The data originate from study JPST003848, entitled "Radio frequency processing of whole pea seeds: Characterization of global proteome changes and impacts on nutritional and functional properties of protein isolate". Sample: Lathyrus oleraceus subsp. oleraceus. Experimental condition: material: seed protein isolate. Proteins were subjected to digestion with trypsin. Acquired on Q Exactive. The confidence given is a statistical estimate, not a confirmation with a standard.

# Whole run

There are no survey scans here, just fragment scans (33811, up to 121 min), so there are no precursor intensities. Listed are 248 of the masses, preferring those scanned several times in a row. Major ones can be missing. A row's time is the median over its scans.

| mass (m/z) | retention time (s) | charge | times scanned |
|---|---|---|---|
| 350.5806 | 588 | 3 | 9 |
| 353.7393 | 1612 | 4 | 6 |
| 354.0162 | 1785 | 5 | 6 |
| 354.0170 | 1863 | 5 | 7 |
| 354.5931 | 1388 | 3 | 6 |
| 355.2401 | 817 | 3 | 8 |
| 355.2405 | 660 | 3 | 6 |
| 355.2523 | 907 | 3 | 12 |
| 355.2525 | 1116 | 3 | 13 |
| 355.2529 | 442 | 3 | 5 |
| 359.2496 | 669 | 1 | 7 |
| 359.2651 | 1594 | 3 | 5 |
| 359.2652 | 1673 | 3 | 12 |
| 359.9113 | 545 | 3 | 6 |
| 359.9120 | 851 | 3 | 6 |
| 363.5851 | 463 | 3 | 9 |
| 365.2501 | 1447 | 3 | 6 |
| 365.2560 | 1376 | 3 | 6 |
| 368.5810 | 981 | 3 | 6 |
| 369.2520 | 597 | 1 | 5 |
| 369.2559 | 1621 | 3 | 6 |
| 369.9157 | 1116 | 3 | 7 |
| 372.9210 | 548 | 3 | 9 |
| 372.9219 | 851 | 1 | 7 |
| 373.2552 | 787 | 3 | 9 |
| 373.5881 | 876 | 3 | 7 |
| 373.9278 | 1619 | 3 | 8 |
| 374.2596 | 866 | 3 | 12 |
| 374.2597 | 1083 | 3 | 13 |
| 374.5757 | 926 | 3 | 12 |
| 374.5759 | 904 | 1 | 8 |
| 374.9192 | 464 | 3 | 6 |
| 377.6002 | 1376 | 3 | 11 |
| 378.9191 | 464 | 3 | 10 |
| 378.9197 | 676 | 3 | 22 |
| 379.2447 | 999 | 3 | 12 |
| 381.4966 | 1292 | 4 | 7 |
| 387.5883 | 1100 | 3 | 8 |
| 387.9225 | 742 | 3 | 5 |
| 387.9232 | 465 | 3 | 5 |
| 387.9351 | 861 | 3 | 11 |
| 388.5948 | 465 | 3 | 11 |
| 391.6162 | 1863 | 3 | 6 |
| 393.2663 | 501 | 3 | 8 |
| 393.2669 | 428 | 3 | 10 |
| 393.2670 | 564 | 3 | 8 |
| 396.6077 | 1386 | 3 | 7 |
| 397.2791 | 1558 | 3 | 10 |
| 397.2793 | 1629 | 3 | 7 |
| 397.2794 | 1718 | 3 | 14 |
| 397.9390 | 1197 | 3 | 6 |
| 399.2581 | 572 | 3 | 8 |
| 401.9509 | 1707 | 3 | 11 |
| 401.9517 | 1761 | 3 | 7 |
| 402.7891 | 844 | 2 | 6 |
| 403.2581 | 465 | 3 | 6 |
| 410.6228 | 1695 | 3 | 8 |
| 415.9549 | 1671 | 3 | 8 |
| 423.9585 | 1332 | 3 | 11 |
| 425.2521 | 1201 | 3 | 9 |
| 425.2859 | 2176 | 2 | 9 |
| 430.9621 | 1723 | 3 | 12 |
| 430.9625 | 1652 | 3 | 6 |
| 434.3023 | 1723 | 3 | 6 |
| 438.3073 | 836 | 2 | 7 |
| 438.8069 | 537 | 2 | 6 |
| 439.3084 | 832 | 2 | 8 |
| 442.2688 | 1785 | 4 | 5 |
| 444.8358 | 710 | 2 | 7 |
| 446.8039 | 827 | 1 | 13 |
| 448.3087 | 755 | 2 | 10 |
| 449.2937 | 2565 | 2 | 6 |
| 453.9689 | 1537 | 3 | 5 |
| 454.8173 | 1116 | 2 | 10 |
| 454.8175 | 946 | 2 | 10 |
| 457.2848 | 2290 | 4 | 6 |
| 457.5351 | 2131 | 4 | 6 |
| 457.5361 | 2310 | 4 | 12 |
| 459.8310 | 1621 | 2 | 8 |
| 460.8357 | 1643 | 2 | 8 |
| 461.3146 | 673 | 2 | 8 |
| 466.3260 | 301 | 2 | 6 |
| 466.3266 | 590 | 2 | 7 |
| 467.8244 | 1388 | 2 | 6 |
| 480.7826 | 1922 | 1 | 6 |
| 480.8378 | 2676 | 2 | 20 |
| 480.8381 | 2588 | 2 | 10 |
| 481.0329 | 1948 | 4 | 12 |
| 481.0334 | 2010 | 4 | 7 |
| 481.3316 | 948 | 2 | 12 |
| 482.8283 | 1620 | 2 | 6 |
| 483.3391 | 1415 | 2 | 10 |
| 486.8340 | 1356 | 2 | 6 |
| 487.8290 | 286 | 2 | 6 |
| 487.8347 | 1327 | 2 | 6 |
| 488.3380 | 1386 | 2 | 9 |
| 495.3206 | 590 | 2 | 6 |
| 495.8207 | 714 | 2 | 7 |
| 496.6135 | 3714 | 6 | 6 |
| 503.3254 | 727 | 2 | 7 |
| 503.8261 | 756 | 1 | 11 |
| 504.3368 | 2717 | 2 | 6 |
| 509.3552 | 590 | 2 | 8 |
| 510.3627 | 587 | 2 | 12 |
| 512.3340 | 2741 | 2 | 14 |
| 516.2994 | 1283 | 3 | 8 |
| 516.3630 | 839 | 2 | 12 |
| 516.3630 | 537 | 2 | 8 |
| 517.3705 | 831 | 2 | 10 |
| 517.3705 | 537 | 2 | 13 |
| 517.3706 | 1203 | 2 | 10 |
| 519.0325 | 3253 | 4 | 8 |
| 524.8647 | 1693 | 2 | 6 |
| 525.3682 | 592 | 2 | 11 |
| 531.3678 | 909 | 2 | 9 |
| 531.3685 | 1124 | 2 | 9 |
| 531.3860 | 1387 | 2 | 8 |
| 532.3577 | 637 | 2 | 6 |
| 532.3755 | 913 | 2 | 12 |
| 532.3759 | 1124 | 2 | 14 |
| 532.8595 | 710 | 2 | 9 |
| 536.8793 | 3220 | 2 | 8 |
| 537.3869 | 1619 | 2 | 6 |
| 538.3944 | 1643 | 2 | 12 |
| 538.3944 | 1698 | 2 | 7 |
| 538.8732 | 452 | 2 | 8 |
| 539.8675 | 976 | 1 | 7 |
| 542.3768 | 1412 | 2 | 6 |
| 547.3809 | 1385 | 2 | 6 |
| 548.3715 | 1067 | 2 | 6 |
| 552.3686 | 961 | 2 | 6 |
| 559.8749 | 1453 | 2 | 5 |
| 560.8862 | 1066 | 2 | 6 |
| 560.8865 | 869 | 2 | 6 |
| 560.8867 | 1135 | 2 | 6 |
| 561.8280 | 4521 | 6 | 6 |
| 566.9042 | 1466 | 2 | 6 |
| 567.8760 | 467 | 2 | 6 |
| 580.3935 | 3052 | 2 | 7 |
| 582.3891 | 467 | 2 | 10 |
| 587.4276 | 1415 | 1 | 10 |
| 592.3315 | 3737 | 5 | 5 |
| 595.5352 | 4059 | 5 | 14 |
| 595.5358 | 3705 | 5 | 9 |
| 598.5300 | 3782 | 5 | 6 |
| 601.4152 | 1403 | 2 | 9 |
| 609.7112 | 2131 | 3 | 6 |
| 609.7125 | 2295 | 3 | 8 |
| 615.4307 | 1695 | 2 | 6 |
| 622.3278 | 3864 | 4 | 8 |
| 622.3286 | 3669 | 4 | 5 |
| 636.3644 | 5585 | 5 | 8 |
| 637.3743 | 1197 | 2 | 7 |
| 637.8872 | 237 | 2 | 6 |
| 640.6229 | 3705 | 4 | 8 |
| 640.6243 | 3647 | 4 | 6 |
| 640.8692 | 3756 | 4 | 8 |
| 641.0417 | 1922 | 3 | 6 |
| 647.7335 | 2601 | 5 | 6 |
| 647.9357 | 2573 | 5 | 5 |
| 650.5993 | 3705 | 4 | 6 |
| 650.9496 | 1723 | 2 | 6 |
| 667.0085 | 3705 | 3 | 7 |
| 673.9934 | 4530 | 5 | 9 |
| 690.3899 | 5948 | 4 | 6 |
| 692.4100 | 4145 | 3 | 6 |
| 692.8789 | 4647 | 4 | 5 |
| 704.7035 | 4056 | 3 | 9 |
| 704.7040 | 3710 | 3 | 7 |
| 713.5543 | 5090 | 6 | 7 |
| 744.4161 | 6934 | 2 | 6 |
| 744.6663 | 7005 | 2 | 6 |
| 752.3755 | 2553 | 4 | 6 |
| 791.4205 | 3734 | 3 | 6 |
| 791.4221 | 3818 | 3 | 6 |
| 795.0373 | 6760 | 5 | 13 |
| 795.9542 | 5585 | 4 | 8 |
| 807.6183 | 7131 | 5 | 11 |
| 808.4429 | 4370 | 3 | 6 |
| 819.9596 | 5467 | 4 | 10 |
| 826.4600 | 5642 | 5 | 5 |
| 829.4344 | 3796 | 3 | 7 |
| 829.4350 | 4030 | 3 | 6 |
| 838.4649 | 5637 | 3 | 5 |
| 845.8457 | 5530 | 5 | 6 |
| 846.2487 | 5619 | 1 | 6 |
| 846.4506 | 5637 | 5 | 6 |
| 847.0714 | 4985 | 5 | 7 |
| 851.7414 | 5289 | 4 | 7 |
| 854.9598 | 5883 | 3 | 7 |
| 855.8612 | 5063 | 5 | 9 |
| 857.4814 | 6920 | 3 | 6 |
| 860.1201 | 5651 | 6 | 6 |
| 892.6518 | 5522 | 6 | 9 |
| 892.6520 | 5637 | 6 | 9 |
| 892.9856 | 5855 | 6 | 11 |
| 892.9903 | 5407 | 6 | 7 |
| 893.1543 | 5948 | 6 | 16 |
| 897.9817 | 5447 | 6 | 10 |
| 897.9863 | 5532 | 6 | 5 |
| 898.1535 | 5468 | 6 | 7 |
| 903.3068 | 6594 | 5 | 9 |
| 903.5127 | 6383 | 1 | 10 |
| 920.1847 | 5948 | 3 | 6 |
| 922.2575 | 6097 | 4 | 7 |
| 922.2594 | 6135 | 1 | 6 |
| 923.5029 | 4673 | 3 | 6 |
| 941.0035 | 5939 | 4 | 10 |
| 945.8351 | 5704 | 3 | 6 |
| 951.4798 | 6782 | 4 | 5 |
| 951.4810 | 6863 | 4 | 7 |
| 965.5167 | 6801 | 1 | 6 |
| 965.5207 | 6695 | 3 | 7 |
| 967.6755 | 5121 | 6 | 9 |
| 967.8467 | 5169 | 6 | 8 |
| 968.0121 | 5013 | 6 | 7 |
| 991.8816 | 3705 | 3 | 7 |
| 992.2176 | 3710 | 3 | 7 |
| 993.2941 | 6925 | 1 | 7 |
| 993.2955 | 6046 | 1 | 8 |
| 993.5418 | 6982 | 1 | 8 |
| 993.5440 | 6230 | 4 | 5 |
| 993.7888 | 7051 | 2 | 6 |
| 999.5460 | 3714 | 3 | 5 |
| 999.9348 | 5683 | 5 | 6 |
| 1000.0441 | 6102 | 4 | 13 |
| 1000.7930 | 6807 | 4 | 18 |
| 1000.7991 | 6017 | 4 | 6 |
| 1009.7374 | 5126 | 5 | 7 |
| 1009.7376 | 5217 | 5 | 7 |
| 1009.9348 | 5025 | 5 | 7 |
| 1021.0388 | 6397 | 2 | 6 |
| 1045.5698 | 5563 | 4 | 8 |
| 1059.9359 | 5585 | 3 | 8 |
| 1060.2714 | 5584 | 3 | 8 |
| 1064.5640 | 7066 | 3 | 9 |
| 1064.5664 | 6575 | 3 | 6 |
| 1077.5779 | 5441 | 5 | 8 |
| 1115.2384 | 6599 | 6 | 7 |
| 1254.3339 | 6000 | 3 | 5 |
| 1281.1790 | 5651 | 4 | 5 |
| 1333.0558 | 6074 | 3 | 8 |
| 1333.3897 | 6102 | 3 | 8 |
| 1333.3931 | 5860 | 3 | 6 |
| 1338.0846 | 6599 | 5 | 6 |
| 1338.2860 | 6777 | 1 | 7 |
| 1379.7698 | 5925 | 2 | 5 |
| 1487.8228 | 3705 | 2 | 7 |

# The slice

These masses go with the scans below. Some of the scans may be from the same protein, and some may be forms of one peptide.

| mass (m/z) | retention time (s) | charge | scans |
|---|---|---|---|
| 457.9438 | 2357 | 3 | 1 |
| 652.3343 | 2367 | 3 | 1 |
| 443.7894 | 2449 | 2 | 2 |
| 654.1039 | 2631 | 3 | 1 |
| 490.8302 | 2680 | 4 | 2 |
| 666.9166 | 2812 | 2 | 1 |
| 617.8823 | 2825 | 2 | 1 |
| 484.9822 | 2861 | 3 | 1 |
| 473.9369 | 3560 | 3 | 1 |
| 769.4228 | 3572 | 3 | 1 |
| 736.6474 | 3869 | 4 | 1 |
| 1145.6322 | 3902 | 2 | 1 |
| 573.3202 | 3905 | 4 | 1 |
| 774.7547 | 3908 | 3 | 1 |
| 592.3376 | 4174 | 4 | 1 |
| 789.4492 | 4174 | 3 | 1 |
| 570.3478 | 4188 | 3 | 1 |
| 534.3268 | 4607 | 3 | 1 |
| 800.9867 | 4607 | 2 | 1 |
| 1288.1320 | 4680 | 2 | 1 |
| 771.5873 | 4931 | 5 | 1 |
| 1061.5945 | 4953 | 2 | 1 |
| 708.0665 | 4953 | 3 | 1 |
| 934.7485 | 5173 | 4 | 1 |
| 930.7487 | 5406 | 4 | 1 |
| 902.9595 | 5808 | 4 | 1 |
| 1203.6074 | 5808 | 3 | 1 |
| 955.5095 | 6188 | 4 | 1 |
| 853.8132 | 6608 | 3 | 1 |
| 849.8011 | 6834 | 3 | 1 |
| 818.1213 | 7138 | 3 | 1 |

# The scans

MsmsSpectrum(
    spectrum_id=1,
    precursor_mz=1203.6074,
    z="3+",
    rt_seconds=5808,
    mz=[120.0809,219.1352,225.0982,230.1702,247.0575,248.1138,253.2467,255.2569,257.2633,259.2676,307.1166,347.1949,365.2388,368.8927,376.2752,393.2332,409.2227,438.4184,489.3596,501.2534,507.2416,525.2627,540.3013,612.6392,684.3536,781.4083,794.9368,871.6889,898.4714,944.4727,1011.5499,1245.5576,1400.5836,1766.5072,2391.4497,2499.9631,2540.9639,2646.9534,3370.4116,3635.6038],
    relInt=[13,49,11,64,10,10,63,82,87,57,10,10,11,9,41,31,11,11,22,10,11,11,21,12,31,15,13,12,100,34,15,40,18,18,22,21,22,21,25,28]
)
Candidate sequences:
1. [+229.1629]-YFSGPYGEDVIFVANDWHSALIPC[+45.9877]YLK[+229.1629], probability 90%
Peak annotations:
y1: 376.2752
y2: 489.3596
y5: 898.4714
y6: 1011.5499
b1: 393.2332
b2: 540.3013
b4: 684.3536
b5: 781.4083
b6: 944.4727
b9: 1245.5576
a1: 365.2388
imm F: 120.0809
tag ion: 230.1702

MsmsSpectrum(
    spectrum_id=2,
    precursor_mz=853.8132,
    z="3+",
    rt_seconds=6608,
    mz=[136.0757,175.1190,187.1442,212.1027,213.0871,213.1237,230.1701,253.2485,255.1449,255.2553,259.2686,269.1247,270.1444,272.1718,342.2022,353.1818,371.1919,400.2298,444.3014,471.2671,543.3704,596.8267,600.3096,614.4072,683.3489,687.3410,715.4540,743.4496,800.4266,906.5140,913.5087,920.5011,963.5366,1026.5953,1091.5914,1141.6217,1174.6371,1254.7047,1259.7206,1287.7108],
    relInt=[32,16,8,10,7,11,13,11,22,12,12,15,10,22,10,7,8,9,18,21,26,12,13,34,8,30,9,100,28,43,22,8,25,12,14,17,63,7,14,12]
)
Candidate sequences:
1. (tmt)-TIVAEYGQTILDLLLSEAQPR, probability 99%
Peak annotations:
y1: 175.1190
y2: 272.1718
y3: 400.2298
y4: 471.2671
y5: 600.3096
y6: 687.3410
y7: 800.4266
y8: 913.5087
y9: 1026.5953
y10: 1141.6217
y11: 1254.7047
b2: 444.3014
b3: 543.3704
b4: 614.4072
b5: 743.4496
b6: 906.5140
b7: 963.5366
b8: 1091.5914
y2-NH3: 255.1449
b9-H2O: 1174.6371
b10-H2O: 1287.7108
a5: 715.4540
internal-ILD: 342.2022
imm Y: 136.0757
tag ion: 230.1701

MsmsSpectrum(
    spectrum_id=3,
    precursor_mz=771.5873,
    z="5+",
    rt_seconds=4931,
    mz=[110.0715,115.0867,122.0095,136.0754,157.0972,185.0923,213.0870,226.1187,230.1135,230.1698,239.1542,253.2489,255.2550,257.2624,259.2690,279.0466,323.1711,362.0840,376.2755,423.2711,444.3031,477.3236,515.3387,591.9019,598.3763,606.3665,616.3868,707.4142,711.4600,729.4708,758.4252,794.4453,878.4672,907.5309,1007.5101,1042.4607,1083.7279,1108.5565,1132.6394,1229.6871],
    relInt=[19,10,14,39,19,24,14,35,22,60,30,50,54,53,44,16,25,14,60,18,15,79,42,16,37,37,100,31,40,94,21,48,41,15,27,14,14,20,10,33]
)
Candidate sequences:
1. [+229.1629]-TLATIC[+45.9877]ETQYPSPC[+45.9877]VGIHNQFPPQLSTETK[+229.1629], probability 90%
Peak annotations:
y1: 376.2755
y2: 477.3236
y3: 606.3665
y4: 707.4142
y5: 794.4453
y6: 907.5309
y8: 1132.6394
y9: 1229.6871
b2: 444.3031
b3: 515.3387
b4: 616.3868
b5: 729.4708
b6: 878.4672
b7: 1007.5101
b8: 1108.5565
b4-H2O: 598.3763
b5-H2O: 711.4600
internal-VG: 157.0972
internal-PS: 185.0923
internal-PQ: 226.1187
internal-TQ: 230.1135
internal-C[+45.9877]E: 279.0466
internal-PPQ: 323.1711
imm H: 110.0715
imm Y: 136.0754
tag ion: 230.1698

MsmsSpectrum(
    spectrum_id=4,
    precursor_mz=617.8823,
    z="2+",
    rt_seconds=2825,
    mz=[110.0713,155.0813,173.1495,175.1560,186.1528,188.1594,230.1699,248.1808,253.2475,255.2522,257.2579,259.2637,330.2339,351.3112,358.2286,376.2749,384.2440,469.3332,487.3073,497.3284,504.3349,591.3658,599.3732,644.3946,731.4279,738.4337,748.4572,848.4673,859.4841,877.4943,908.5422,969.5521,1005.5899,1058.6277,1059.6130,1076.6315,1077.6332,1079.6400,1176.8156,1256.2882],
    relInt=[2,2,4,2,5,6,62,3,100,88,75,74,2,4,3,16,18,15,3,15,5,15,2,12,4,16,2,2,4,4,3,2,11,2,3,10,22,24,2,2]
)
Candidate sequences:
1. (tmt)-PGIFSQK(tmt), probability 99%
Peak annotations:
y1: 376.2749
y2: 504.3349
y3: 591.3658
y4: 738.4337
y6: 908.5422
b2: 384.2440
b3: 497.3284
b4: 644.3946
b5: 731.4279
b6: 859.4841
y2-NH3: 487.3073
a3: 469.3332
tag ion: 230.1699

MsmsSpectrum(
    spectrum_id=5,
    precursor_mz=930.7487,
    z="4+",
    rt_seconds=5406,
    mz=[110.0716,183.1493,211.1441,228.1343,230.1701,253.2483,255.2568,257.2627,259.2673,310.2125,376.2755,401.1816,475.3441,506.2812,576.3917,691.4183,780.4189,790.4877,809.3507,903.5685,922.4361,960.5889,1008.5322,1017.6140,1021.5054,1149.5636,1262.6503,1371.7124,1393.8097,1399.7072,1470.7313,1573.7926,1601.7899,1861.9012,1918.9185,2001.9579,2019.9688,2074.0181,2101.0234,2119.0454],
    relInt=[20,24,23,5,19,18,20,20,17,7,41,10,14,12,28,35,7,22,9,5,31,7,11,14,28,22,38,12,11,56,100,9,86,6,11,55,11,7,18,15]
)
Candidate sequences:
1. [+229.1629]-FEPC[+45.9877]GLVQLHAMPYGTVPIVSSTGGLVDTVK[+229.1629], probability 90%
Peak annotations:
y1: 376.2755
y2: 475.3441
y3: 576.3917
y4: 691.4183
y5: 790.4877
y6: 903.5685
y7: 960.5889
y8: 1017.6140
b2: 506.2812
b5: 809.3507
b6: 922.4361
b7: 1021.5054
b8: 1149.5636
b9: 1262.6503
b10: 1399.7072
b11: 1470.7313
b12: 1601.7899
b14: 1861.9012
b15: 1918.9185
b16: 2019.9688
b17: 2119.0454
b16-H2O: 2001.9579
b17-H2O: 2101.0234
a10: 1371.7124
a12: 1573.7926
internal-PI-CO: 183.1493
internal-PI: 211.1441
internal-VQ: 228.1343
internal-VPI: 310.2125
imm H: 110.0716
tag ion: 230.1701

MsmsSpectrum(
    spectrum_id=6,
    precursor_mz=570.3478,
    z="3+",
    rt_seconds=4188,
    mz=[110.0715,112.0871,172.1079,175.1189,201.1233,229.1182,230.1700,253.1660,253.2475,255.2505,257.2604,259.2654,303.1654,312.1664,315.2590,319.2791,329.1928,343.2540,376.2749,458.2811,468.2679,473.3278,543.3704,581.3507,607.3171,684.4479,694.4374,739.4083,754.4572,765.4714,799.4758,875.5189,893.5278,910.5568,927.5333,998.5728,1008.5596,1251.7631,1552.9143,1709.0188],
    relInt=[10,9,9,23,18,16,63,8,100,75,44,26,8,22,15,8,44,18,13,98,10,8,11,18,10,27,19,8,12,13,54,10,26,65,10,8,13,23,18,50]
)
Candidate sequences:
1. (tmt)-IDILDQALLRPGR, probability 99%
Peak annotations:
y1: 175.1189
y3: 329.1928
y8: 910.5568
y11: 1251.7631
b1: 343.2540
b2: 458.2811
b4: 684.4479
b5: 799.4758
b6: 927.5333
b7: 998.5728
y3-NH3: 312.1664
y4-NH3: 468.2679
y5-NH3: 581.3507
y6-NH3: 694.4374
y7-NH3: 765.4714
y8-NH3: 893.5278
y9-NH3: 1008.5596
a1: 315.2590
a3: 543.3704
precursor: 1709.0188
internal-DI-CO: 201.1233
internal-DI: 229.1182
imm R-NH3: 112.0871
tag ion: 230.1700

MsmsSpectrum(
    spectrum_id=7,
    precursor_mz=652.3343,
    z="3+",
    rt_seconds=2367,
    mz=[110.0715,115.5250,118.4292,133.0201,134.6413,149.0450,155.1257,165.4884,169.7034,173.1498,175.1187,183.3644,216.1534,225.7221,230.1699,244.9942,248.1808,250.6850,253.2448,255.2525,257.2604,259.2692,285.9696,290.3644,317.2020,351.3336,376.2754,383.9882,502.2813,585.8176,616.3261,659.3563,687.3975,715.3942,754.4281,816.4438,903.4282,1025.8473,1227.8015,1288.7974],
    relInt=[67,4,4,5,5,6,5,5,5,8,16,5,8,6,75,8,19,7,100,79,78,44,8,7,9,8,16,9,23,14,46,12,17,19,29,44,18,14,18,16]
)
Candidate sequences:
1. [+229.1629]-SGQNVTVHC[+45.9877]TGYGK[+229.1629], probability 90%
Peak annotations:
y1: 376.2754
y5: 754.4281
y6: 903.4282
b1: 317.2020
b3: 502.2813
b4: 616.3261
b5: 715.3942
b6: 816.4438
a5: 687.3975
imm H: 110.0715
tag ion: 230.1699

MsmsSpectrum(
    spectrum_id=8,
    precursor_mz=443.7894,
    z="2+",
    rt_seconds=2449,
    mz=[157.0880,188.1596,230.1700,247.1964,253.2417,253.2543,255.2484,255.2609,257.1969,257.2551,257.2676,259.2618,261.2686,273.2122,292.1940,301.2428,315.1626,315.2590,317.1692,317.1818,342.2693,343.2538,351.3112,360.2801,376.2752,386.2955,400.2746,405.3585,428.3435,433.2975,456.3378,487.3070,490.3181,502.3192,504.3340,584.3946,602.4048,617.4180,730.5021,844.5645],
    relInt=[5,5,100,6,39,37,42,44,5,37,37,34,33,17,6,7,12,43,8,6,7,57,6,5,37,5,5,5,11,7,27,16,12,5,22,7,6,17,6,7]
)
Candidate sequences: no reliable match

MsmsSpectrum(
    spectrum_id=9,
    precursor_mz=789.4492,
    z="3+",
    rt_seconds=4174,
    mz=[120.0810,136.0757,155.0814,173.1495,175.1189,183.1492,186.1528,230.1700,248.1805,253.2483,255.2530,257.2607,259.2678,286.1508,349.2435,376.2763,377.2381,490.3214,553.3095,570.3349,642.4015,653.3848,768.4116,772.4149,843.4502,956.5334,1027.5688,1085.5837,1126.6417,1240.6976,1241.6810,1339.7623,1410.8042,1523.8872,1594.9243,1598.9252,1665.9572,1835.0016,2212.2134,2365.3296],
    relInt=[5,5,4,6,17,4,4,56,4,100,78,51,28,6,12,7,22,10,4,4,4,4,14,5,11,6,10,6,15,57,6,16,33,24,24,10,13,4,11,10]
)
Candidate sequences:
1. (tmt)-FIYDK(tmt)DVAIAAMGPIQR, probability 99%
Peak annotations:
y1: 175.1189
y5: 570.3349
y7: 772.4149
y8: 843.4502
y9: 956.5334
y10: 1027.5688
y11: 1126.6417
y13: 1598.9252
b1: 377.2381
b2: 490.3214
b3: 653.3848
b4: 768.4116
b6: 1240.6976
b7: 1339.7623
b8: 1410.8042
b9: 1523.8872
b10: 1594.9243
b11: 1665.9572
y2-NH3: 286.1508
y5-NH3: 553.3095
a1: 349.2435
internal-GP: 155.0814
imm F: 120.0810
imm Y: 136.0757
tag ion: 230.1700

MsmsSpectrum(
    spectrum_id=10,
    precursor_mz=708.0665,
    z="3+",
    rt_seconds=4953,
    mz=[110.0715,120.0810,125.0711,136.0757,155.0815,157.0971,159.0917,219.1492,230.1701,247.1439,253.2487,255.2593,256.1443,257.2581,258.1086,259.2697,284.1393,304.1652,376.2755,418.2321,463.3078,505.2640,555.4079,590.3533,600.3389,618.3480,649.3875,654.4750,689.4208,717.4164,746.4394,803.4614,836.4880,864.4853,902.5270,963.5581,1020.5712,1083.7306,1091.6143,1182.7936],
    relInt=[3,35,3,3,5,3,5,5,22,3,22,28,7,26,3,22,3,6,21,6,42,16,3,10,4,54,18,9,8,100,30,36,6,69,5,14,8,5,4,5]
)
Candidate sequences:
1. (tmt)-GMSLVFVGAEVGPWSK(tmt), probability 99%
Peak annotations:
y1: 376.2755
y2: 463.3078
y3: 649.3875
y4: 746.4394
y5: 803.4614
y6: 902.5270
b2: 418.2321
b3: 505.2640
b4: 618.3480
b5: 717.4164
b6: 864.4853
b7: 963.5581
b8: 1020.5712
b9: 1091.6143
b4-H2O: 600.3389
a4: 590.3533
a5: 689.4208
a6: 836.4880
internal-GP: 155.0815
internal-VG: 157.0971
internal-VF-CO: 219.1492
internal-VF: 247.1439
internal-PW-CO: 256.1443
internal-GAE: 258.1086
internal-PW: 284.1393
internal-FVG: 304.1652
imm F: 120.0810
imm W: 159.0917
tag ion: 230.1701

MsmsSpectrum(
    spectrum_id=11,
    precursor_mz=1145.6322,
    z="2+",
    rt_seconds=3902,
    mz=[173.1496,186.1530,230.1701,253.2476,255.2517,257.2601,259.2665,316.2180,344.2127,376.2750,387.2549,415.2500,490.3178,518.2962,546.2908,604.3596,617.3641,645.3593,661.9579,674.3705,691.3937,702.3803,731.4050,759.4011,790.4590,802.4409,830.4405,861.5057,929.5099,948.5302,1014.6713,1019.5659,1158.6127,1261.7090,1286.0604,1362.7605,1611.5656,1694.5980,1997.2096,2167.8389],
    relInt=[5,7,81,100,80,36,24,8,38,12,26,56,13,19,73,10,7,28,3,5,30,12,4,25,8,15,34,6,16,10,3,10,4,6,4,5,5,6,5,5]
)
Candidate sequences:
1. (tmt)-NAMVGGAVTGALASAVSNNK(tmt), probability 99%
Peak annotations:
y1: 376.2750
y2: 490.3178
y3: 604.3596
y4: 691.3937
y5: 790.4590
y6: 861.5057
y7: 948.5302
y8: 1019.5659
b1: 344.2127
b2: 415.2500
b3: 546.2908
b4: 645.3593
b5: 702.3803
b6: 759.4011
b7: 830.4405
b8: 929.5099
b11: 1158.6127
y4-NH3: 674.3705
a1: 316.2180
a2: 387.2549
a3: 518.2962
a4: 617.3641
a6: 731.4050
a7: 802.4409
tag ion: 230.1701

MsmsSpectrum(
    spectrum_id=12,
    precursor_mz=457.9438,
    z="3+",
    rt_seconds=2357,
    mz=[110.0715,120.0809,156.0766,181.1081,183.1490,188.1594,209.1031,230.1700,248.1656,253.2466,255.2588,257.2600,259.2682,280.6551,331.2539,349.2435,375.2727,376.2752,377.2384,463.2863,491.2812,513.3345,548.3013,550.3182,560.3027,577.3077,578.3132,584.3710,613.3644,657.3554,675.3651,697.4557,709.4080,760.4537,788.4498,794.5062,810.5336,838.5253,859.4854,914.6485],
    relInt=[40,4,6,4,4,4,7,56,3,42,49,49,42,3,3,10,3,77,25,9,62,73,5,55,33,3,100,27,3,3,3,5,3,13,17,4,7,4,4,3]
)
Candidate sequences:
1. (tmt)-FNSPLAHK(tmt), probability 99%
Peak annotations:
y1: 376.2752
y2: 513.3345
y3: 584.3710
y4: 697.4557
y5: 794.5062
b1: 377.2384
b2: 491.2812
b3: 578.3132
b4: 675.3651
b5: 788.4498
b6: 859.4854
b3-H2O: 560.3027
b4-H2O: 657.3554
a1: 349.2435
a2: 463.2863
a3: 550.3182
a5: 760.4537
internal-AH-CO: 181.1081
internal-AH: 209.1031
imm H: 110.0715
imm F: 120.0809
tag ion: 230.1700

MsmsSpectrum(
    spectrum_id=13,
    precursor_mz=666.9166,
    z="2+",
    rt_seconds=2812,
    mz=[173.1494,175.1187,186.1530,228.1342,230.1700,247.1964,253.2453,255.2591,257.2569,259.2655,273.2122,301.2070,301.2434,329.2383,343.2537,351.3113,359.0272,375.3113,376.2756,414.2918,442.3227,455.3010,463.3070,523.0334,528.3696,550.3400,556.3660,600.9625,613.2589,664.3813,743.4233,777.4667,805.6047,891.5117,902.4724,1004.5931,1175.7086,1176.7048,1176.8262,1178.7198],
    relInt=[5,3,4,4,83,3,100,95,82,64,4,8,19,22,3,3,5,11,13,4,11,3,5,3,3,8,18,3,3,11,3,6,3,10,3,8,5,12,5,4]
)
Candidate sequences:
1. (tmt)-VLNLNSSK(tmt), probability 99%
Peak annotations:
y1: 376.2756
y2: 463.3070
y3: 550.3400
y4: 664.3813
y5: 777.4667
y6: 891.5117
y7: 1004.5931
b1: 329.2383
b2: 442.3227
b3: 556.3660
a1: 301.2434
a3: 528.3696
tag ion: 230.1700

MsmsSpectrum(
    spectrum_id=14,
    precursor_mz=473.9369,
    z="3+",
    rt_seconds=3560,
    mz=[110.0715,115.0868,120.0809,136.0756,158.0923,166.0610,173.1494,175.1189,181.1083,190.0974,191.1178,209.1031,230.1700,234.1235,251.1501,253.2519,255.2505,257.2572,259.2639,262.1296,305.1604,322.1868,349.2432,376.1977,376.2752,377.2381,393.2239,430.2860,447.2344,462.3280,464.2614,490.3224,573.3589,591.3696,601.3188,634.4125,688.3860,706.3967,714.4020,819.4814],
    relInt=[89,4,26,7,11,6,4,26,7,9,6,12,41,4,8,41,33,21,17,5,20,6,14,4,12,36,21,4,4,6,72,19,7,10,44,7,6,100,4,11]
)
Candidate sequences:
1. (tmt)-FLTDLHAAFR, probability 99%
Peak annotations:
y1: 175.1189
y2: 322.1868
y3: 393.2239
y4: 464.2614
y5: 601.3188
y6: 714.4020
b1: 377.2381
b2: 490.3224
b3: 591.3696
b4: 706.3967
b5: 819.4814
y1-NH3: 158.0923
y2-NH3: 305.1604
y3-NH3: 376.1977
y4-NH3: 447.2344
b3-H2O: 573.3589
b4-H2O: 688.3860
a1: 349.2432
a2: 462.3280
internal-HA-CO: 181.1083
internal-HA: 209.1031
internal-LH: 251.1501
imm H: 110.0715
imm F: 120.0809
tag ion: 230.1700

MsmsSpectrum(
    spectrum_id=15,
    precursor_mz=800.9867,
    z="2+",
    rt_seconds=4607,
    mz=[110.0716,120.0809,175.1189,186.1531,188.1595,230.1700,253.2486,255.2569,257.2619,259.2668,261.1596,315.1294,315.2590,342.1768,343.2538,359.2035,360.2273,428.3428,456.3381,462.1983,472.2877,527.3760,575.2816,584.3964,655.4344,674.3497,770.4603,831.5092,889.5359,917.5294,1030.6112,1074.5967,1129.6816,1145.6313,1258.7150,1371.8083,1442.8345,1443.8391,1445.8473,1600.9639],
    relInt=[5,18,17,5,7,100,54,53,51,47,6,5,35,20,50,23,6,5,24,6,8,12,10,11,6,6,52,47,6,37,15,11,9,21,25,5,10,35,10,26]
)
Candidate sequences:
1. (tmt)-IIAGADFIVIPSR, probability 99%
Peak annotations:
y1: 175.1189
y3: 359.2035
y4: 472.2877
y7: 831.5092
y10: 1074.5967
y11: 1145.6313
y12: 1258.7150
b1: 343.2538
b2: 456.3381
b3: 527.3760
b4: 584.3964
b5: 655.4344
b6: 770.4603
b7: 917.5294
b8: 1030.6112
b9: 1129.6816
y3-NH3: 342.1768
a1: 315.2590
a2: 428.3428
a7: 889.5359
precursor: 1600.9639
internal-FI: 261.1596
internal-AGAD: 315.1294
internal-FIV: 360.2273
imm F: 120.0809
tag ion: 230.1700

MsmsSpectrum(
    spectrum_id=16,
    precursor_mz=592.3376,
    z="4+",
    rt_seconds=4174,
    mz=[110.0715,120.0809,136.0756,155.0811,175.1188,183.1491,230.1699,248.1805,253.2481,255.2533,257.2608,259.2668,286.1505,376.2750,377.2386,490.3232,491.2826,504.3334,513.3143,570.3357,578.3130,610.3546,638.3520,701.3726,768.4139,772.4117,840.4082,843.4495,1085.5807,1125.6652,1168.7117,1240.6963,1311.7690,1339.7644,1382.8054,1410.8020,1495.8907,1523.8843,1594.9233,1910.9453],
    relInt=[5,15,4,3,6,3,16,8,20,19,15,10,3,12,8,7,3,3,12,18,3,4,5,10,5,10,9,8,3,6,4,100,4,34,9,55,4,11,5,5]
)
Same neutral mass as scan 9, in a different charge state and at about the same time. Shared peaks include scan 9's b7, b8, b9, b10, y1, y5, y7 and y8.
Candidate sequences:
1. (tmt)-FIYDK(tmt)DVAIAAMGPIQR, probability 99%
Peak annotations:
y1: 175.1188
y4: 513.3143
y5: 570.3357
y6: 701.3726
y7: 772.4117
y8: 843.4495
b1: 377.2386
b2: 490.3232
b4: 768.4139
b5: 1125.6652
b6: 1240.6963
b7: 1339.7644
b8: 1410.8020
b9: 1523.8843
b10: 1594.9233
y2-NH3: 286.1505
a7: 1311.7690
a8: 1382.8054
a9: 1495.8907
internal-GP: 155.0811
imm F: 120.0809
imm Y: 136.0756
tag ion: 230.1699

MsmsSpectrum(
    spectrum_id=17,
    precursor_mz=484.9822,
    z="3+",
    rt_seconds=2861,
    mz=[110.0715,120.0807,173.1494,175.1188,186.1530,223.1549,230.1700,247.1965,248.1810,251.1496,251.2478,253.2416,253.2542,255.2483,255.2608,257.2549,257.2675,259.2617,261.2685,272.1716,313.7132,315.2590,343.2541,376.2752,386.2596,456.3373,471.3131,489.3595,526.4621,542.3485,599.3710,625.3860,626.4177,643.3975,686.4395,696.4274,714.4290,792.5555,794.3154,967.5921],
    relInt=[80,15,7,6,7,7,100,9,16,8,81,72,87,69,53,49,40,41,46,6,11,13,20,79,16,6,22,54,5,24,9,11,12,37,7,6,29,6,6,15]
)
Candidate sequences:
1. (tmt)-LQATALHLK(tmt), probability 99%
Peak annotations:
y1: 376.2752
y2: 489.3595
y3: 626.4177
y3(2+): 313.7132
b1: 343.2541
b2: 471.3131
b3: 542.3485
b4: 643.3975
b5: 714.4290
b4-H2O: 625.3860
b5-H2O: 696.4274
a1: 315.2590
a5: 686.4395
imm H: 110.0715
tag ion: 230.1700

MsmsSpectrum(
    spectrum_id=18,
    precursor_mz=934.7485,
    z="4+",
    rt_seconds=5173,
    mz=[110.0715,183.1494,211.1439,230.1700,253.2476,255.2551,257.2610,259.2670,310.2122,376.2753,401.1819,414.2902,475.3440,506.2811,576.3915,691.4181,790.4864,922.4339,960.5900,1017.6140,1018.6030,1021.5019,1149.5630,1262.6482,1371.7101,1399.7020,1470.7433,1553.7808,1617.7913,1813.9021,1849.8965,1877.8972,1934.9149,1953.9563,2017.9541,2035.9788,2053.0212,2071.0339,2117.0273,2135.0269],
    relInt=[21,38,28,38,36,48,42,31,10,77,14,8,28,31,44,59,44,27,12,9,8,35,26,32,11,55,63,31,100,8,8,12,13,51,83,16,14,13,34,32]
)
Against scan 5, this peptide measures about 16.00 Da heavier. Recurring here: that scan's b11, y1, y2, y3, y4, y5, y7 and y8. Shifted by that mass: scan 5's b12 to 1617.7913, b14 to 1877.8972, b15 to 1934.9149, b16 to 2035.9788, b17 to 2135.0269.
Candidate sequences:
1. [+229.1629]-FEPC[+45.9877]GLVQLHAM[+15.9949]PYGTVPIVSSTGGLVDTVK[+229.1629], probability 90%
Peak annotations:
y1: 376.2753
y2: 475.3440
y3: 576.3915
y4: 691.4181
y5: 790.4864
y7: 960.5900
y8: 1017.6140
b2: 506.2811
b6: 922.4339
b7: 1021.5019
b8: 1149.5630
b9: 1262.6482
b10: 1399.7020
b11: 1470.7433
b12: 1617.7913
b14: 1877.8972
b15: 1934.9149
b16: 2035.9788
b17: 2135.0269
b12-CH4SO: 1553.7808
b14-CH4SO: 1813.9021
b16-H2O: 2017.9541
b17-CH4SO: 2071.0339
b17-H2O: 2117.0273
a10: 1371.7101
a14: 1849.8965
internal-PI-CO: 183.1494
internal-PI: 211.1439
internal-VPI: 310.2122
imm H: 110.0715
tag ion: 230.1700

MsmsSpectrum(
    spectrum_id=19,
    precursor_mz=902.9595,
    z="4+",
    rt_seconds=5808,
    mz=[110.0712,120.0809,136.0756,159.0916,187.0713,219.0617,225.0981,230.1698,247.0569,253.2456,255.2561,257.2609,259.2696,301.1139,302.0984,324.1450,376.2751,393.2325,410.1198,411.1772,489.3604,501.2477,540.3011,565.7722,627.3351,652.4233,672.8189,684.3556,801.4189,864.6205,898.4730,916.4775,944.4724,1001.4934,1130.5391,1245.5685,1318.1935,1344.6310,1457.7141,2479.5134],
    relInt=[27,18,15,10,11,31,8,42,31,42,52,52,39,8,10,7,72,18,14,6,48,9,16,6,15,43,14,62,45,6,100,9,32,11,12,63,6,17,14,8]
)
The same neutral mass as scan 1, in a different charge state and at about the same time. The peaks in common include that scan's b1, b2, b4, b6, b9, y1, y2 and y5.
Candidate sequences:
1. [+229.1629]-YFSGPYGEDVIFVANDWHSALIPC[+45.9877]YLK[+229.1629], probability 90%
Peak annotations:
y1: 376.2751
y2: 489.3604
y3: 652.4233
y4: 801.4189
y5: 898.4730
b1: 393.2325
b2: 540.3011
b3: 627.3351
b4: 684.3556
b6: 944.4724
b7: 1001.4934
b8: 1130.5391
b9: 1245.5685
b10: 1344.6310
b11: 1457.7141
a6: 916.4775
internal-GE: 187.0713
internal-PC[+45.9877]-CO: 219.0617
internal-HS: 225.0981
internal-PC[+45.9877]: 247.0569
internal-AND: 301.1139
internal-GED: 302.0984
internal-WH: 324.1450
internal-PC[+45.9877]Y: 410.1198
internal-WHS: 411.1772
imm H: 110.0712
imm F: 120.0809
imm Y: 136.0756
imm W: 159.0916
tag ion: 230.1698

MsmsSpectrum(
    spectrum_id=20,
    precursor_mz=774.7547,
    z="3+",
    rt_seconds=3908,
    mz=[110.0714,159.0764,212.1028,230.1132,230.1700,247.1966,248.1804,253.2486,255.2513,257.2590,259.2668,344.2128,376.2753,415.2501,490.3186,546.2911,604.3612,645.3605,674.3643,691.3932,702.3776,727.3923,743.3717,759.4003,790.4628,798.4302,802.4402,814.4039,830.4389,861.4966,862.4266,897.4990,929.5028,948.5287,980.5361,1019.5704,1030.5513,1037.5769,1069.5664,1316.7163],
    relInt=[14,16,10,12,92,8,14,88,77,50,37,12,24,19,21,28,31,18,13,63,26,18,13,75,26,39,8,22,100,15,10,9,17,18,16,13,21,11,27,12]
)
Candidate sequences: unassigned

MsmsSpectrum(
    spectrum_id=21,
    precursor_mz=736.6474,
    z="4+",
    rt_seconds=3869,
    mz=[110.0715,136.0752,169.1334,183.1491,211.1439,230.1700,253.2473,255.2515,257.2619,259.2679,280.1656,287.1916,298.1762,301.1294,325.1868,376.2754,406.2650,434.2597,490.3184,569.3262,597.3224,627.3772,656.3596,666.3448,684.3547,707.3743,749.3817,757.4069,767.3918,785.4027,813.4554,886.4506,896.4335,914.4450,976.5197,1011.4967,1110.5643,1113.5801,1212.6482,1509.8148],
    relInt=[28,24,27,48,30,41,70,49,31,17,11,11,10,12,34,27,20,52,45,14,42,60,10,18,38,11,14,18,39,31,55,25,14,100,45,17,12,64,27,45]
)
Candidate sequences:
1. (tmt)-GFYSTEPVPLNPSIVHYWHNK(tmt), probability 99%
Peak annotations:
y1: 376.2754
y2: 490.3184
y3: 627.3772
y4: 813.4554
y5: 976.5197
y6: 1113.5801
y7: 1212.6482
y10: 1509.8148
b1: 287.1916
b2: 434.2597
b3: 597.3224
b4: 684.3547
b5: 785.4027
b6: 914.4450
b7: 1011.4967
b8: 1110.5643
b4-H2O: 666.3448
b5-H2O: 767.3918
b6-H2O: 896.4335
a2: 406.2650
a3: 569.3262
a4: 656.3596
a5: 757.4069
a6: 886.4506
internal-PL-CO: 183.1491
internal-PL: 211.1439
internal-PSI-H2O: 280.1656
internal-PSI: 298.1762
internal-HY: 301.1294
internal-PLN: 325.1868
imm H: 110.0715
imm Y: 136.0752
tag ion: 230.1700

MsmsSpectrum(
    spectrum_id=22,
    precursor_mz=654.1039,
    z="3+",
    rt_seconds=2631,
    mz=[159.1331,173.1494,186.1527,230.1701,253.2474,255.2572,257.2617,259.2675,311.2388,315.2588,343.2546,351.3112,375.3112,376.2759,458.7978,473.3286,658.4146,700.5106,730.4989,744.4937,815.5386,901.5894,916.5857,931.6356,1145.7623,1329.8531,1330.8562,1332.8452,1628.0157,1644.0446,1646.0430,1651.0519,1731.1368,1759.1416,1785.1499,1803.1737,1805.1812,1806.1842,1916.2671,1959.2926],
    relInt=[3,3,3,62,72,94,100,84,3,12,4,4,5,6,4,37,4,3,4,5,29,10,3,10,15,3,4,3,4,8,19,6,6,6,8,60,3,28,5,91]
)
Candidate sequences:
1. (tmt)-IK(tmt)DTITK(tmt)PK(tmt), probability 99%
Peak annotations:
y1: 376.2759
y2: 473.3286
y4: 931.6356
y6: 1145.7623
b1: 343.2546
b2: 700.5106
b3: 815.5386
b4: 916.5857
b4(2+): 458.7978
b7(2+): 744.4937
a1: 315.2588
tag ion: 230.1701

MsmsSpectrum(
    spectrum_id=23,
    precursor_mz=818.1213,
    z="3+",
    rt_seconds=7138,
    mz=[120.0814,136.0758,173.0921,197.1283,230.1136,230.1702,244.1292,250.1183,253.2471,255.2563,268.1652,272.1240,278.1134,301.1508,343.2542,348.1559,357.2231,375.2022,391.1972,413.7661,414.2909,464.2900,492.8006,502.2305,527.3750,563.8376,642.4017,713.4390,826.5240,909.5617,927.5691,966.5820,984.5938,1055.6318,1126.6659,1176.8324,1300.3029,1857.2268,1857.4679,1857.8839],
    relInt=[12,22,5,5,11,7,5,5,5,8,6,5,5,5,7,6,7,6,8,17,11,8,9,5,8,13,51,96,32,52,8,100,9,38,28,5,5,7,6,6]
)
Candidate sequences:
1. (tmt)-IAIDAITGAAIATAAEFINYLT, probability 90%
Peak annotations:
b1: 343.2542
b2: 414.2909
b3: 527.3750
b4: 642.4017
b5: 713.4390
b6: 826.5240
b7: 927.5691
b8: 984.5938
b9: 1055.6318
b10: 1126.6659
b7-H2O: 909.5617
b8-H2O: 966.5820
internal-AT: 173.0921
internal-TGA: 230.1136
internal-ATA: 244.1292
internal-NY-CO: 250.1183
internal-AAE: 272.1240
internal-NY: 278.1134
internal-TGAA: 301.1508
internal-AEF: 348.1559
internal-FIN: 375.2022
internal-INY: 391.1972
imm F: 120.0814
imm Y: 136.0758
tag ion: 230.1702

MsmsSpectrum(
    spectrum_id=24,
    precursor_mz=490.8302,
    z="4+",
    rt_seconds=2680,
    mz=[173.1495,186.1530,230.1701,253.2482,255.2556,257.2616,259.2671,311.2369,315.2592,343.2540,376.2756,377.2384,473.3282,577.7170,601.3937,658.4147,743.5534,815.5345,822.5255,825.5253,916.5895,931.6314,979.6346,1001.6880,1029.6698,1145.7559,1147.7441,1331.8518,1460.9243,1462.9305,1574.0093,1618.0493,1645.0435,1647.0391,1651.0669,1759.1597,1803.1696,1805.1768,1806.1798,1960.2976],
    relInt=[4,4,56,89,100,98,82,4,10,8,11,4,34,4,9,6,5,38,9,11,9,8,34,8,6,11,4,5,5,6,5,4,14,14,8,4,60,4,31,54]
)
The same neutral mass as scan 22, at another charge. The peaks in common include scan 22's b1, b3, b4, y1, y2, y4 and y6.
Candidate sequences:
1. (tmt)-IK(tmt)DTITK(tmt)PK(tmt), probability 99%
Peak annotations:
y1: 376.2756
y2: 473.3282
y4: 931.6314
y6: 1145.7559
y8: 1618.0493
b1: 343.2540
b3: 815.5345
b4: 916.5895
b5: 1029.6698
a1: 315.2592
precursor: 1960.2976
tag ion: 230.1701

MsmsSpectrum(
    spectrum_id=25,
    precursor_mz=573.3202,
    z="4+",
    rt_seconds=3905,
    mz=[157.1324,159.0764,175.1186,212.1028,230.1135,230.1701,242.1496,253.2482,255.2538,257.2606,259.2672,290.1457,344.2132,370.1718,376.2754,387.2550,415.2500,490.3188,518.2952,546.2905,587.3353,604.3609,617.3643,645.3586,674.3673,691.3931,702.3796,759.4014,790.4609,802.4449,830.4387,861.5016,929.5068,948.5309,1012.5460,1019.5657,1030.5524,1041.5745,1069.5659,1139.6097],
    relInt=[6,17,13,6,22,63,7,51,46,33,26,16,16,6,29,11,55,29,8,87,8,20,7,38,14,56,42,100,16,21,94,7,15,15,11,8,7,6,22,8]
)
Same neutral mass as scan 11, at another charge and at about the same time. Shared peaks include scan 11's y1, y2, y3, y4, y5, y6, y7 and y8.
Candidate sequences:
1. (tmt)-NAMVGGAVTGALASAVSNNK(tmt), probability 99%
Peak annotations:
y1: 376.2754
y2: 490.3188
y3: 604.3609
y4: 691.3931
y5: 790.4609
y6: 861.5016
y7: 948.5309
y8: 1019.5657
b1: 344.2132
b2: 415.2500
b3: 546.2905
b4: 645.3586
b5: 702.3796
b6: 759.4014
b7: 830.4387
b8: 929.5068
b9: 1030.5524
y3-NH3: 587.3353
y4-NH3: 674.3673
b9-H2O: 1012.5460
b10-H2O: 1069.5659
a2: 387.2550
a3: 518.2952
a4: 617.3643
a7: 802.4449
internal-TG: 159.0764
internal-TGA-H2O: 212.1028
internal-TGA: 230.1135
internal-GAL: 242.1496
tag ion: 230.1701

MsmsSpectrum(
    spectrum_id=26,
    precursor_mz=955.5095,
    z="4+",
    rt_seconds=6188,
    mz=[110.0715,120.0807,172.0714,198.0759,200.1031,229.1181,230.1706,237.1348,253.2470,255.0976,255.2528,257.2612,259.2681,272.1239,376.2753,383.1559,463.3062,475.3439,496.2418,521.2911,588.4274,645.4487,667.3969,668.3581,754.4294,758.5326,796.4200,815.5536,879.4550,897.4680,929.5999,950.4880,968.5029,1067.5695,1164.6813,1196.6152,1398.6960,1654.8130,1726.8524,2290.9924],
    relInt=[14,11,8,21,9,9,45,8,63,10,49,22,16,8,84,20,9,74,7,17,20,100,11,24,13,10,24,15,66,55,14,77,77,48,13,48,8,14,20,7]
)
Candidate sequences:
1. (tmt)-SFGFQTAVEMAQQAISAAHVEAESAVNGIGLVK(tmt), probability 99%
Peak annotations:
y1: 376.2753
y2: 475.3439
y3: 588.4274
y4: 645.4487
y5: 758.5326
y6: 815.5536
y7: 929.5999
b3: 521.2911
b4: 668.3581
b5: 796.4200
b6: 897.4680
b7: 968.5029
b8: 1067.5695
b9: 1196.6152
b11: 1398.6960
b13: 1654.8130
b6-H2O: 879.4550
b7-H2O: 950.4880
internal-NG: 172.0714
internal-AQ: 200.1031
internal-VE: 229.1181
internal-HV: 237.1348
imm H: 110.0715
imm F: 120.0807
tag ion: 230.1706

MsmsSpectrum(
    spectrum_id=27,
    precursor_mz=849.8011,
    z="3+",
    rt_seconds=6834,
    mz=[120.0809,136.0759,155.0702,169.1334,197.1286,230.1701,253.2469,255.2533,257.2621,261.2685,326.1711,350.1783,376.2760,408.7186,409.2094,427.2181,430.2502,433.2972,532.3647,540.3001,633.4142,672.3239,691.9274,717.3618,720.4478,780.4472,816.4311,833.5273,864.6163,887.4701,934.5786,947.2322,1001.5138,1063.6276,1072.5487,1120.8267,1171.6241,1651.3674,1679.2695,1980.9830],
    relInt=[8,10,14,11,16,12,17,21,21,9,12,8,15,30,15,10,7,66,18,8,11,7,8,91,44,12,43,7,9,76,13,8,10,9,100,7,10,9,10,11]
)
Candidate sequences: unknown
Seems to contain ions of: (tmt)-AEATDVANAVLDGSDAILLGAETLIGLYPVETISTVGK(tmt) (5+), giving y1 376.2760, b2 430.2502, y2 433.2972, y3 532.3647, y4 633.4142, b5 717.3618, y5 720.4478, b6 816.4311, y6 833.5273, b7 887.4701, y7 934.5786, b8 1001.5138, b9 1072.5487

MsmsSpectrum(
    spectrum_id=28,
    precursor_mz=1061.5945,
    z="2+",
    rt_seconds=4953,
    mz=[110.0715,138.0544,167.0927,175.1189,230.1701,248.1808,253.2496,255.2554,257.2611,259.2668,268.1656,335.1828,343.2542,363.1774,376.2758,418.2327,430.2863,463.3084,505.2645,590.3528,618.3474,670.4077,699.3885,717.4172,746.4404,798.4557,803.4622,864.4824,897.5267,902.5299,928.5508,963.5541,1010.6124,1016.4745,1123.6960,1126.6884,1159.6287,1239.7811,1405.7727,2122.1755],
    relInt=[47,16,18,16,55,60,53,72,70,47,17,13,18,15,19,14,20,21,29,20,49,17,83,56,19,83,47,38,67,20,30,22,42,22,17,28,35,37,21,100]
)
Same neutral mass as scan 10, at another charge and at about the same time. The peaks in common include scan 10's b5, b6, b7, y1, y2, y4, y5 and y6.
Candidate sequences:
1. (tmt)-GMSLVFVGAEVGPWSK(tmt), probability 99%
Peak annotations:
y1: 376.2758
y2: 463.3084
y4: 746.4404
y5: 803.4622
y6: 902.5299
y9: 1159.6287
y11: 1405.7727
b2: 418.2327
b3: 505.2645
b4: 618.3474
b5: 717.4172
b6: 864.4824
b7: 963.5541
a4: 590.3528
precursor: 2122.1755
tag ion: 230.1701

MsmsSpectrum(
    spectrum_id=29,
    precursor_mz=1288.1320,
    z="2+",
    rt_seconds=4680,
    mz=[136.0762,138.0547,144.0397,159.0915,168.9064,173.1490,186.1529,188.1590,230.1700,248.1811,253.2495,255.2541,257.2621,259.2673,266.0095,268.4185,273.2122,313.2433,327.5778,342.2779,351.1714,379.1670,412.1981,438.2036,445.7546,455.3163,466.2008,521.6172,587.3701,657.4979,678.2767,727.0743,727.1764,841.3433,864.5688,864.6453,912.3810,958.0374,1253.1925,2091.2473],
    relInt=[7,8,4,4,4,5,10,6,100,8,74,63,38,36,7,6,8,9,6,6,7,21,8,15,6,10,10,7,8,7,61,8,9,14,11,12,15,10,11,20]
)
Candidate sequences:
1. [+229.1629]-C[+45.9877]SPDYAYGAGGFPAWGIK[+229.1629]PN, probability 90%
Peak annotations:
y3: 587.3701
b1: 379.1670
b2: 466.2008
b4: 678.2767
b5: 841.3433
b6: 912.3810
a1: 351.1714
a2: 438.2036
internal-PAWG: 412.1981
imm Y: 136.0762
imm W: 159.0915
tag ion: 230.1700

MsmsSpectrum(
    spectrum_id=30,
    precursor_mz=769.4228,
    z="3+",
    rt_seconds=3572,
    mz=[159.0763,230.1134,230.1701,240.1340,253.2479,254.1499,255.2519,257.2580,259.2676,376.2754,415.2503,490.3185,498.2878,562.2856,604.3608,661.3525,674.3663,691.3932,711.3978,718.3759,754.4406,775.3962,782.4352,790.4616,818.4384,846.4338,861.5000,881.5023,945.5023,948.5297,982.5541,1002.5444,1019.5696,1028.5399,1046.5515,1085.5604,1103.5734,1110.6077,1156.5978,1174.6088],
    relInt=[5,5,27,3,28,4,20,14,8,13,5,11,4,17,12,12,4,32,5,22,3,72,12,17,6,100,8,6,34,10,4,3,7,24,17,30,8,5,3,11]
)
Compared with scan 25, the neutral mass is about 15.99 Da heavier. Shared peaks include scan 25's y1, y2, y3, y4, y5, y6, y7 and y8. Moved by the same mass: scan 25's b3 to 562.2856, b4 to 661.3525, b5 to 718.3759, b6 to 775.3962, b7 to 846.4338.
Candidate sequences:
1. (tmt)-NAM(ox)VGGAVTGALASAVSNNK(tmt), probability 99%
Peak annotations:
y1: 376.2754
y2: 490.3185
y3: 604.3608
y4: 691.3932
y5: 790.4616
y6: 861.5000
y7: 948.5297
y8: 1019.5696
b2: 415.2503
b3: 562.2856
b4: 661.3525
b5: 718.3759
b6: 775.3962
b7: 846.4338
b8: 945.5023
b9: 1046.5515
b10: 1103.5734
b11: 1174.6088
y4-NH3: 674.3663
y8-NH3: 1002.5444
b3-CH4SO: 498.2878
b6-CH4SO: 711.3978
b7-CH4SO: 782.4352
b8-CH4SO: 881.5023
b9-CH4SO: 982.5541
b9-H2O: 1028.5399
b10-H2O: 1085.5604
b11-CH4SO: 1110.6077
b11-H2O: 1156.5978
a7: 818.4384
internal-TG: 159.0763
internal-TGA: 230.1134
tag ion: 230.1701

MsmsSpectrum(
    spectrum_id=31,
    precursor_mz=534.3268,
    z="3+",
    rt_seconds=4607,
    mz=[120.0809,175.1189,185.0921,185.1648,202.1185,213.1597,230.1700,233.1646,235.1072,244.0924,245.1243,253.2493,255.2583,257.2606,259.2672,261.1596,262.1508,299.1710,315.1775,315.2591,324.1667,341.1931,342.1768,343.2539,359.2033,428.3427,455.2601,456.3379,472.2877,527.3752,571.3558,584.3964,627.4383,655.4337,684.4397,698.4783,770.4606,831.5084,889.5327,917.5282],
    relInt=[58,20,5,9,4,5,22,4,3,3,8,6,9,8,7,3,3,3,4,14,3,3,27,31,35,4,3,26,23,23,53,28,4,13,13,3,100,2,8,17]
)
Same neutral mass as scan 15, at another charge and at about the same time. Recurring here: that scan's b4, b5, b6, b7, y1, y3, y4 and y7.
Candidate sequences:
1. (tmt)-IIAGADFIVIPSR, probability 99%
Peak annotations:
y1: 175.1189
y2: 262.1508
y3: 359.2033
y4: 472.2877
y5: 571.3558
y6: 684.4397
y7: 831.5084
b1: 343.2539
b2: 456.3379
b3: 527.3752
b4: 584.3964
b5: 655.4337
b6: 770.4606
b7: 917.5282
y2-NH3: 245.1243
y3-H2O: 341.1931
y3-NH3: 342.1768
y4-NH3: 455.2601
a1: 315.2591
a2: 428.3427
a5: 627.4383
a7: 889.5327
internal-PS: 185.0921
internal-IV-CO: 185.1648
internal-IV: 213.1597
internal-FI-CO: 233.1646
internal-GAD: 244.0924
internal-FI: 261.1596
imm F: 120.0809
tag ion: 230.1700

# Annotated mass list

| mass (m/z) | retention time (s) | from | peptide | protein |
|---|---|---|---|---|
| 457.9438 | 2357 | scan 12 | (tmt)-FNSPLAHK(tmt) | Granule-bound starch synthase 1, chloroplastic/amyloplastic (Q43092) |
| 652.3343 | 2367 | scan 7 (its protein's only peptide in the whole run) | [+229.1629]-SGQNVTVHC[+45.9877]TGYGK[+229.1629] | peptidylprolyl isomerase (A0A9D5BRB5) (rests on one peptide) |
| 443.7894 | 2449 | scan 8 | unknown | - |
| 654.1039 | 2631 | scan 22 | (tmt)-IK(tmt)DTITK(tmt)PK(tmt) | Low-temperature-induced 65 kDa protein (A0A9D5BIT4) |
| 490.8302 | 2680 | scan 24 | (tmt)-IK(tmt)DTITK(tmt)PK(tmt) | Low-temperature-induced 65 kDa protein (A0A9D5BIT4) |
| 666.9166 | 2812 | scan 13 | (tmt)-VLNLNSSK(tmt) | Granule-bound starch synthase 1, chloroplastic/amyloplastic (Q43092) |
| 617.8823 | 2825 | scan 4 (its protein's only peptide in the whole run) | (tmt)-PGIFSQK(tmt) | ACB domain-containing protein (A0A9D4VWG6) (rests on one peptide) |
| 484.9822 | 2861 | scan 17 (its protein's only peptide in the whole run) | (tmt)-LQATALHLK(tmt) | Transcription factor (A0A9D4X1N6) (rests on one peptide) |
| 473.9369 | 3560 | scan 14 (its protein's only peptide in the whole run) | (tmt)-FLTDLHAAFR | Translin (A0A9D4XS91) (rests on one peptide) |
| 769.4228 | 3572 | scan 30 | (tmt)-NAM(ox)VGGAVTGALASAVSNNK(tmt) | Outer envelope pore protein 16 (A0A9D4X498) |
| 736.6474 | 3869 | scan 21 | (tmt)-GFYSTEPVPLNPSIVHYWHNK(tmt) | PFK |
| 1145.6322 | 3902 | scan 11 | (tmt)-NAMVGGAVTGALASAVSNNK(tmt) | Outer envelope pore protein 16 (A0A9D4X498) |
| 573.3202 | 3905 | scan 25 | (tmt)-NAMVGGAVTGALASAVSNNK(tmt) | Outer envelope pore protein 16 (A0A9D4X498) |
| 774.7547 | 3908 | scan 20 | unknown | - |
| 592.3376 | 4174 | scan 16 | (tmt)-FIYDK(tmt)DVAIAAMGPIQR | mitochondrial processing peptidase (A0A9D4Y4M4) |
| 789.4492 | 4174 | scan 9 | (tmt)-FIYDK(tmt)DVAIAAMGPIQR | mitochondrial processing peptidase (A0A9D4Y4M4) |
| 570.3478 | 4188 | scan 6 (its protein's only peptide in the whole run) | (tmt)-IDILDQALLRPGR | 26S proteasome regulatory subunit 8 A (A0A9D4ZXA7) (rests on one peptide) |
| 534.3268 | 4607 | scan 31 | (tmt)-IIAGADFIVIPSR | Granule-bound starch synthase 1, chloroplastic/amyloplastic (Q43092) |
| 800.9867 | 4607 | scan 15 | (tmt)-IIAGADFIVIPSR | Granule-bound starch synthase 1, chloroplastic/amyloplastic (Q43092) |
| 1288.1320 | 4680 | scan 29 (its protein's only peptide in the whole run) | [+229.1629]-C[+45.9877]SPDYAYGAGGFPAWGIK[+229.1629]PN | peptidylprolyl isomerase (A0A9D5BRB5) (rests on one peptide) |
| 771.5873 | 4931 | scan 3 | [+229.1629]-TLATIC[+45.9877]ETQYPSPC[+45.9877]VGIHNQFPPQLSTETK[+229.1629] | Low-temperature-induced 65 kDa protein (A0A9D5BIT4) |
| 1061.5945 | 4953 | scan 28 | (tmt)-GMSLVFVGAEVGPWSK(tmt) | Granule-bound starch synthase 1, chloroplastic/amyloplastic (Q43092) |
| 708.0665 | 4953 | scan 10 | (tmt)-GMSLVFVGAEVGPWSK(tmt) | Granule-bound starch synthase 1, chloroplastic/amyloplastic (Q43092) |
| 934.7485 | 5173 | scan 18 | [+229.1629]-FEPC[+45.9877]GLVQLHAM[+15.9949]PYGTVPIVSSTGGLVDTVK[+229.1629] | Granule-bound starch synthase 1, chloroplastic/amyloplastic (Q43092) |
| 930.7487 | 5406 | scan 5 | [+229.1629]-FEPC[+45.9877]GLVQLHAMPYGTVPIVSSTGGLVDTVK[+229.1629] | Granule-bound starch synthase 1, chloroplastic/amyloplastic (Q43092) |
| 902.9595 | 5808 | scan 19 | [+229.1629]-YFSGPYGEDVIFVANDWHSALIPC[+45.9877]YLK[+229.1629] | Granule-bound starch synthase 1, chloroplastic/amyloplastic (Q43092) |
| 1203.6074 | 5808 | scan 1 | [+229.1629]-YFSGPYGEDVIFVANDWHSALIPC[+45.9877]YLK[+229.1629] | Granule-bound starch synthase 1, chloroplastic/amyloplastic (Q43092) |
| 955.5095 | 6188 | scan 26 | (tmt)-SFGFQTAVEMAQQAISAAHVEAESAVNGIGLVK(tmt) | PFK |
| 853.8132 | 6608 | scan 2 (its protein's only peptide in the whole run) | (tmt)-TIVAEYGQTILDLLLSEAQPR | Aspartic proteinase (A0A9D4X9E6) (rests on one peptide) |
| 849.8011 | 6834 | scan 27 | unknown | - |
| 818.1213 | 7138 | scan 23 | (tmt)-IAIDAITGAAIATAAEFINYLT | Outer envelope pore protein 16 (A0A9D4X498) |

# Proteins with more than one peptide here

- Scans 1, 5, 10, 12, 13, 15, 18, 19, 28 and 31: 6 peptides of Granule-bound starch synthase 1, chloroplastic/amyloplastic (Q43092). These scans cover residues 76-91, 205-239 and 457-508 of its 603 residues.
- Scans 3, 22 and 24: 2 peptides of Low-temperature-induced 65 kDa protein (KIW84_012911, A0A9D5BIT4). These scans cover residues 31-39 and 192-221 of its 1036 residues.
- Scans 7 and 29: 2 peptides of peptidylprolyl isomerase (KIW84_015691, A0A9D5BRB5). These scans cover residues 18-31 and 80-99 of its 112 residues.
- Scans 11, 23, 25 and 30: 2 peptides of Outer envelope pore protein 16 (KIW84_057846, A0A9D4X498). These scans cover residues 102-121 and 125-146 of its 146 residues.
- Scans 21 and 26: 2 peptides of ATP-dependent 6-phosphofructokinase (PFK, A0A9D5AMG6). These scans cover residues 132-152 and 226-258 of its 453 residues.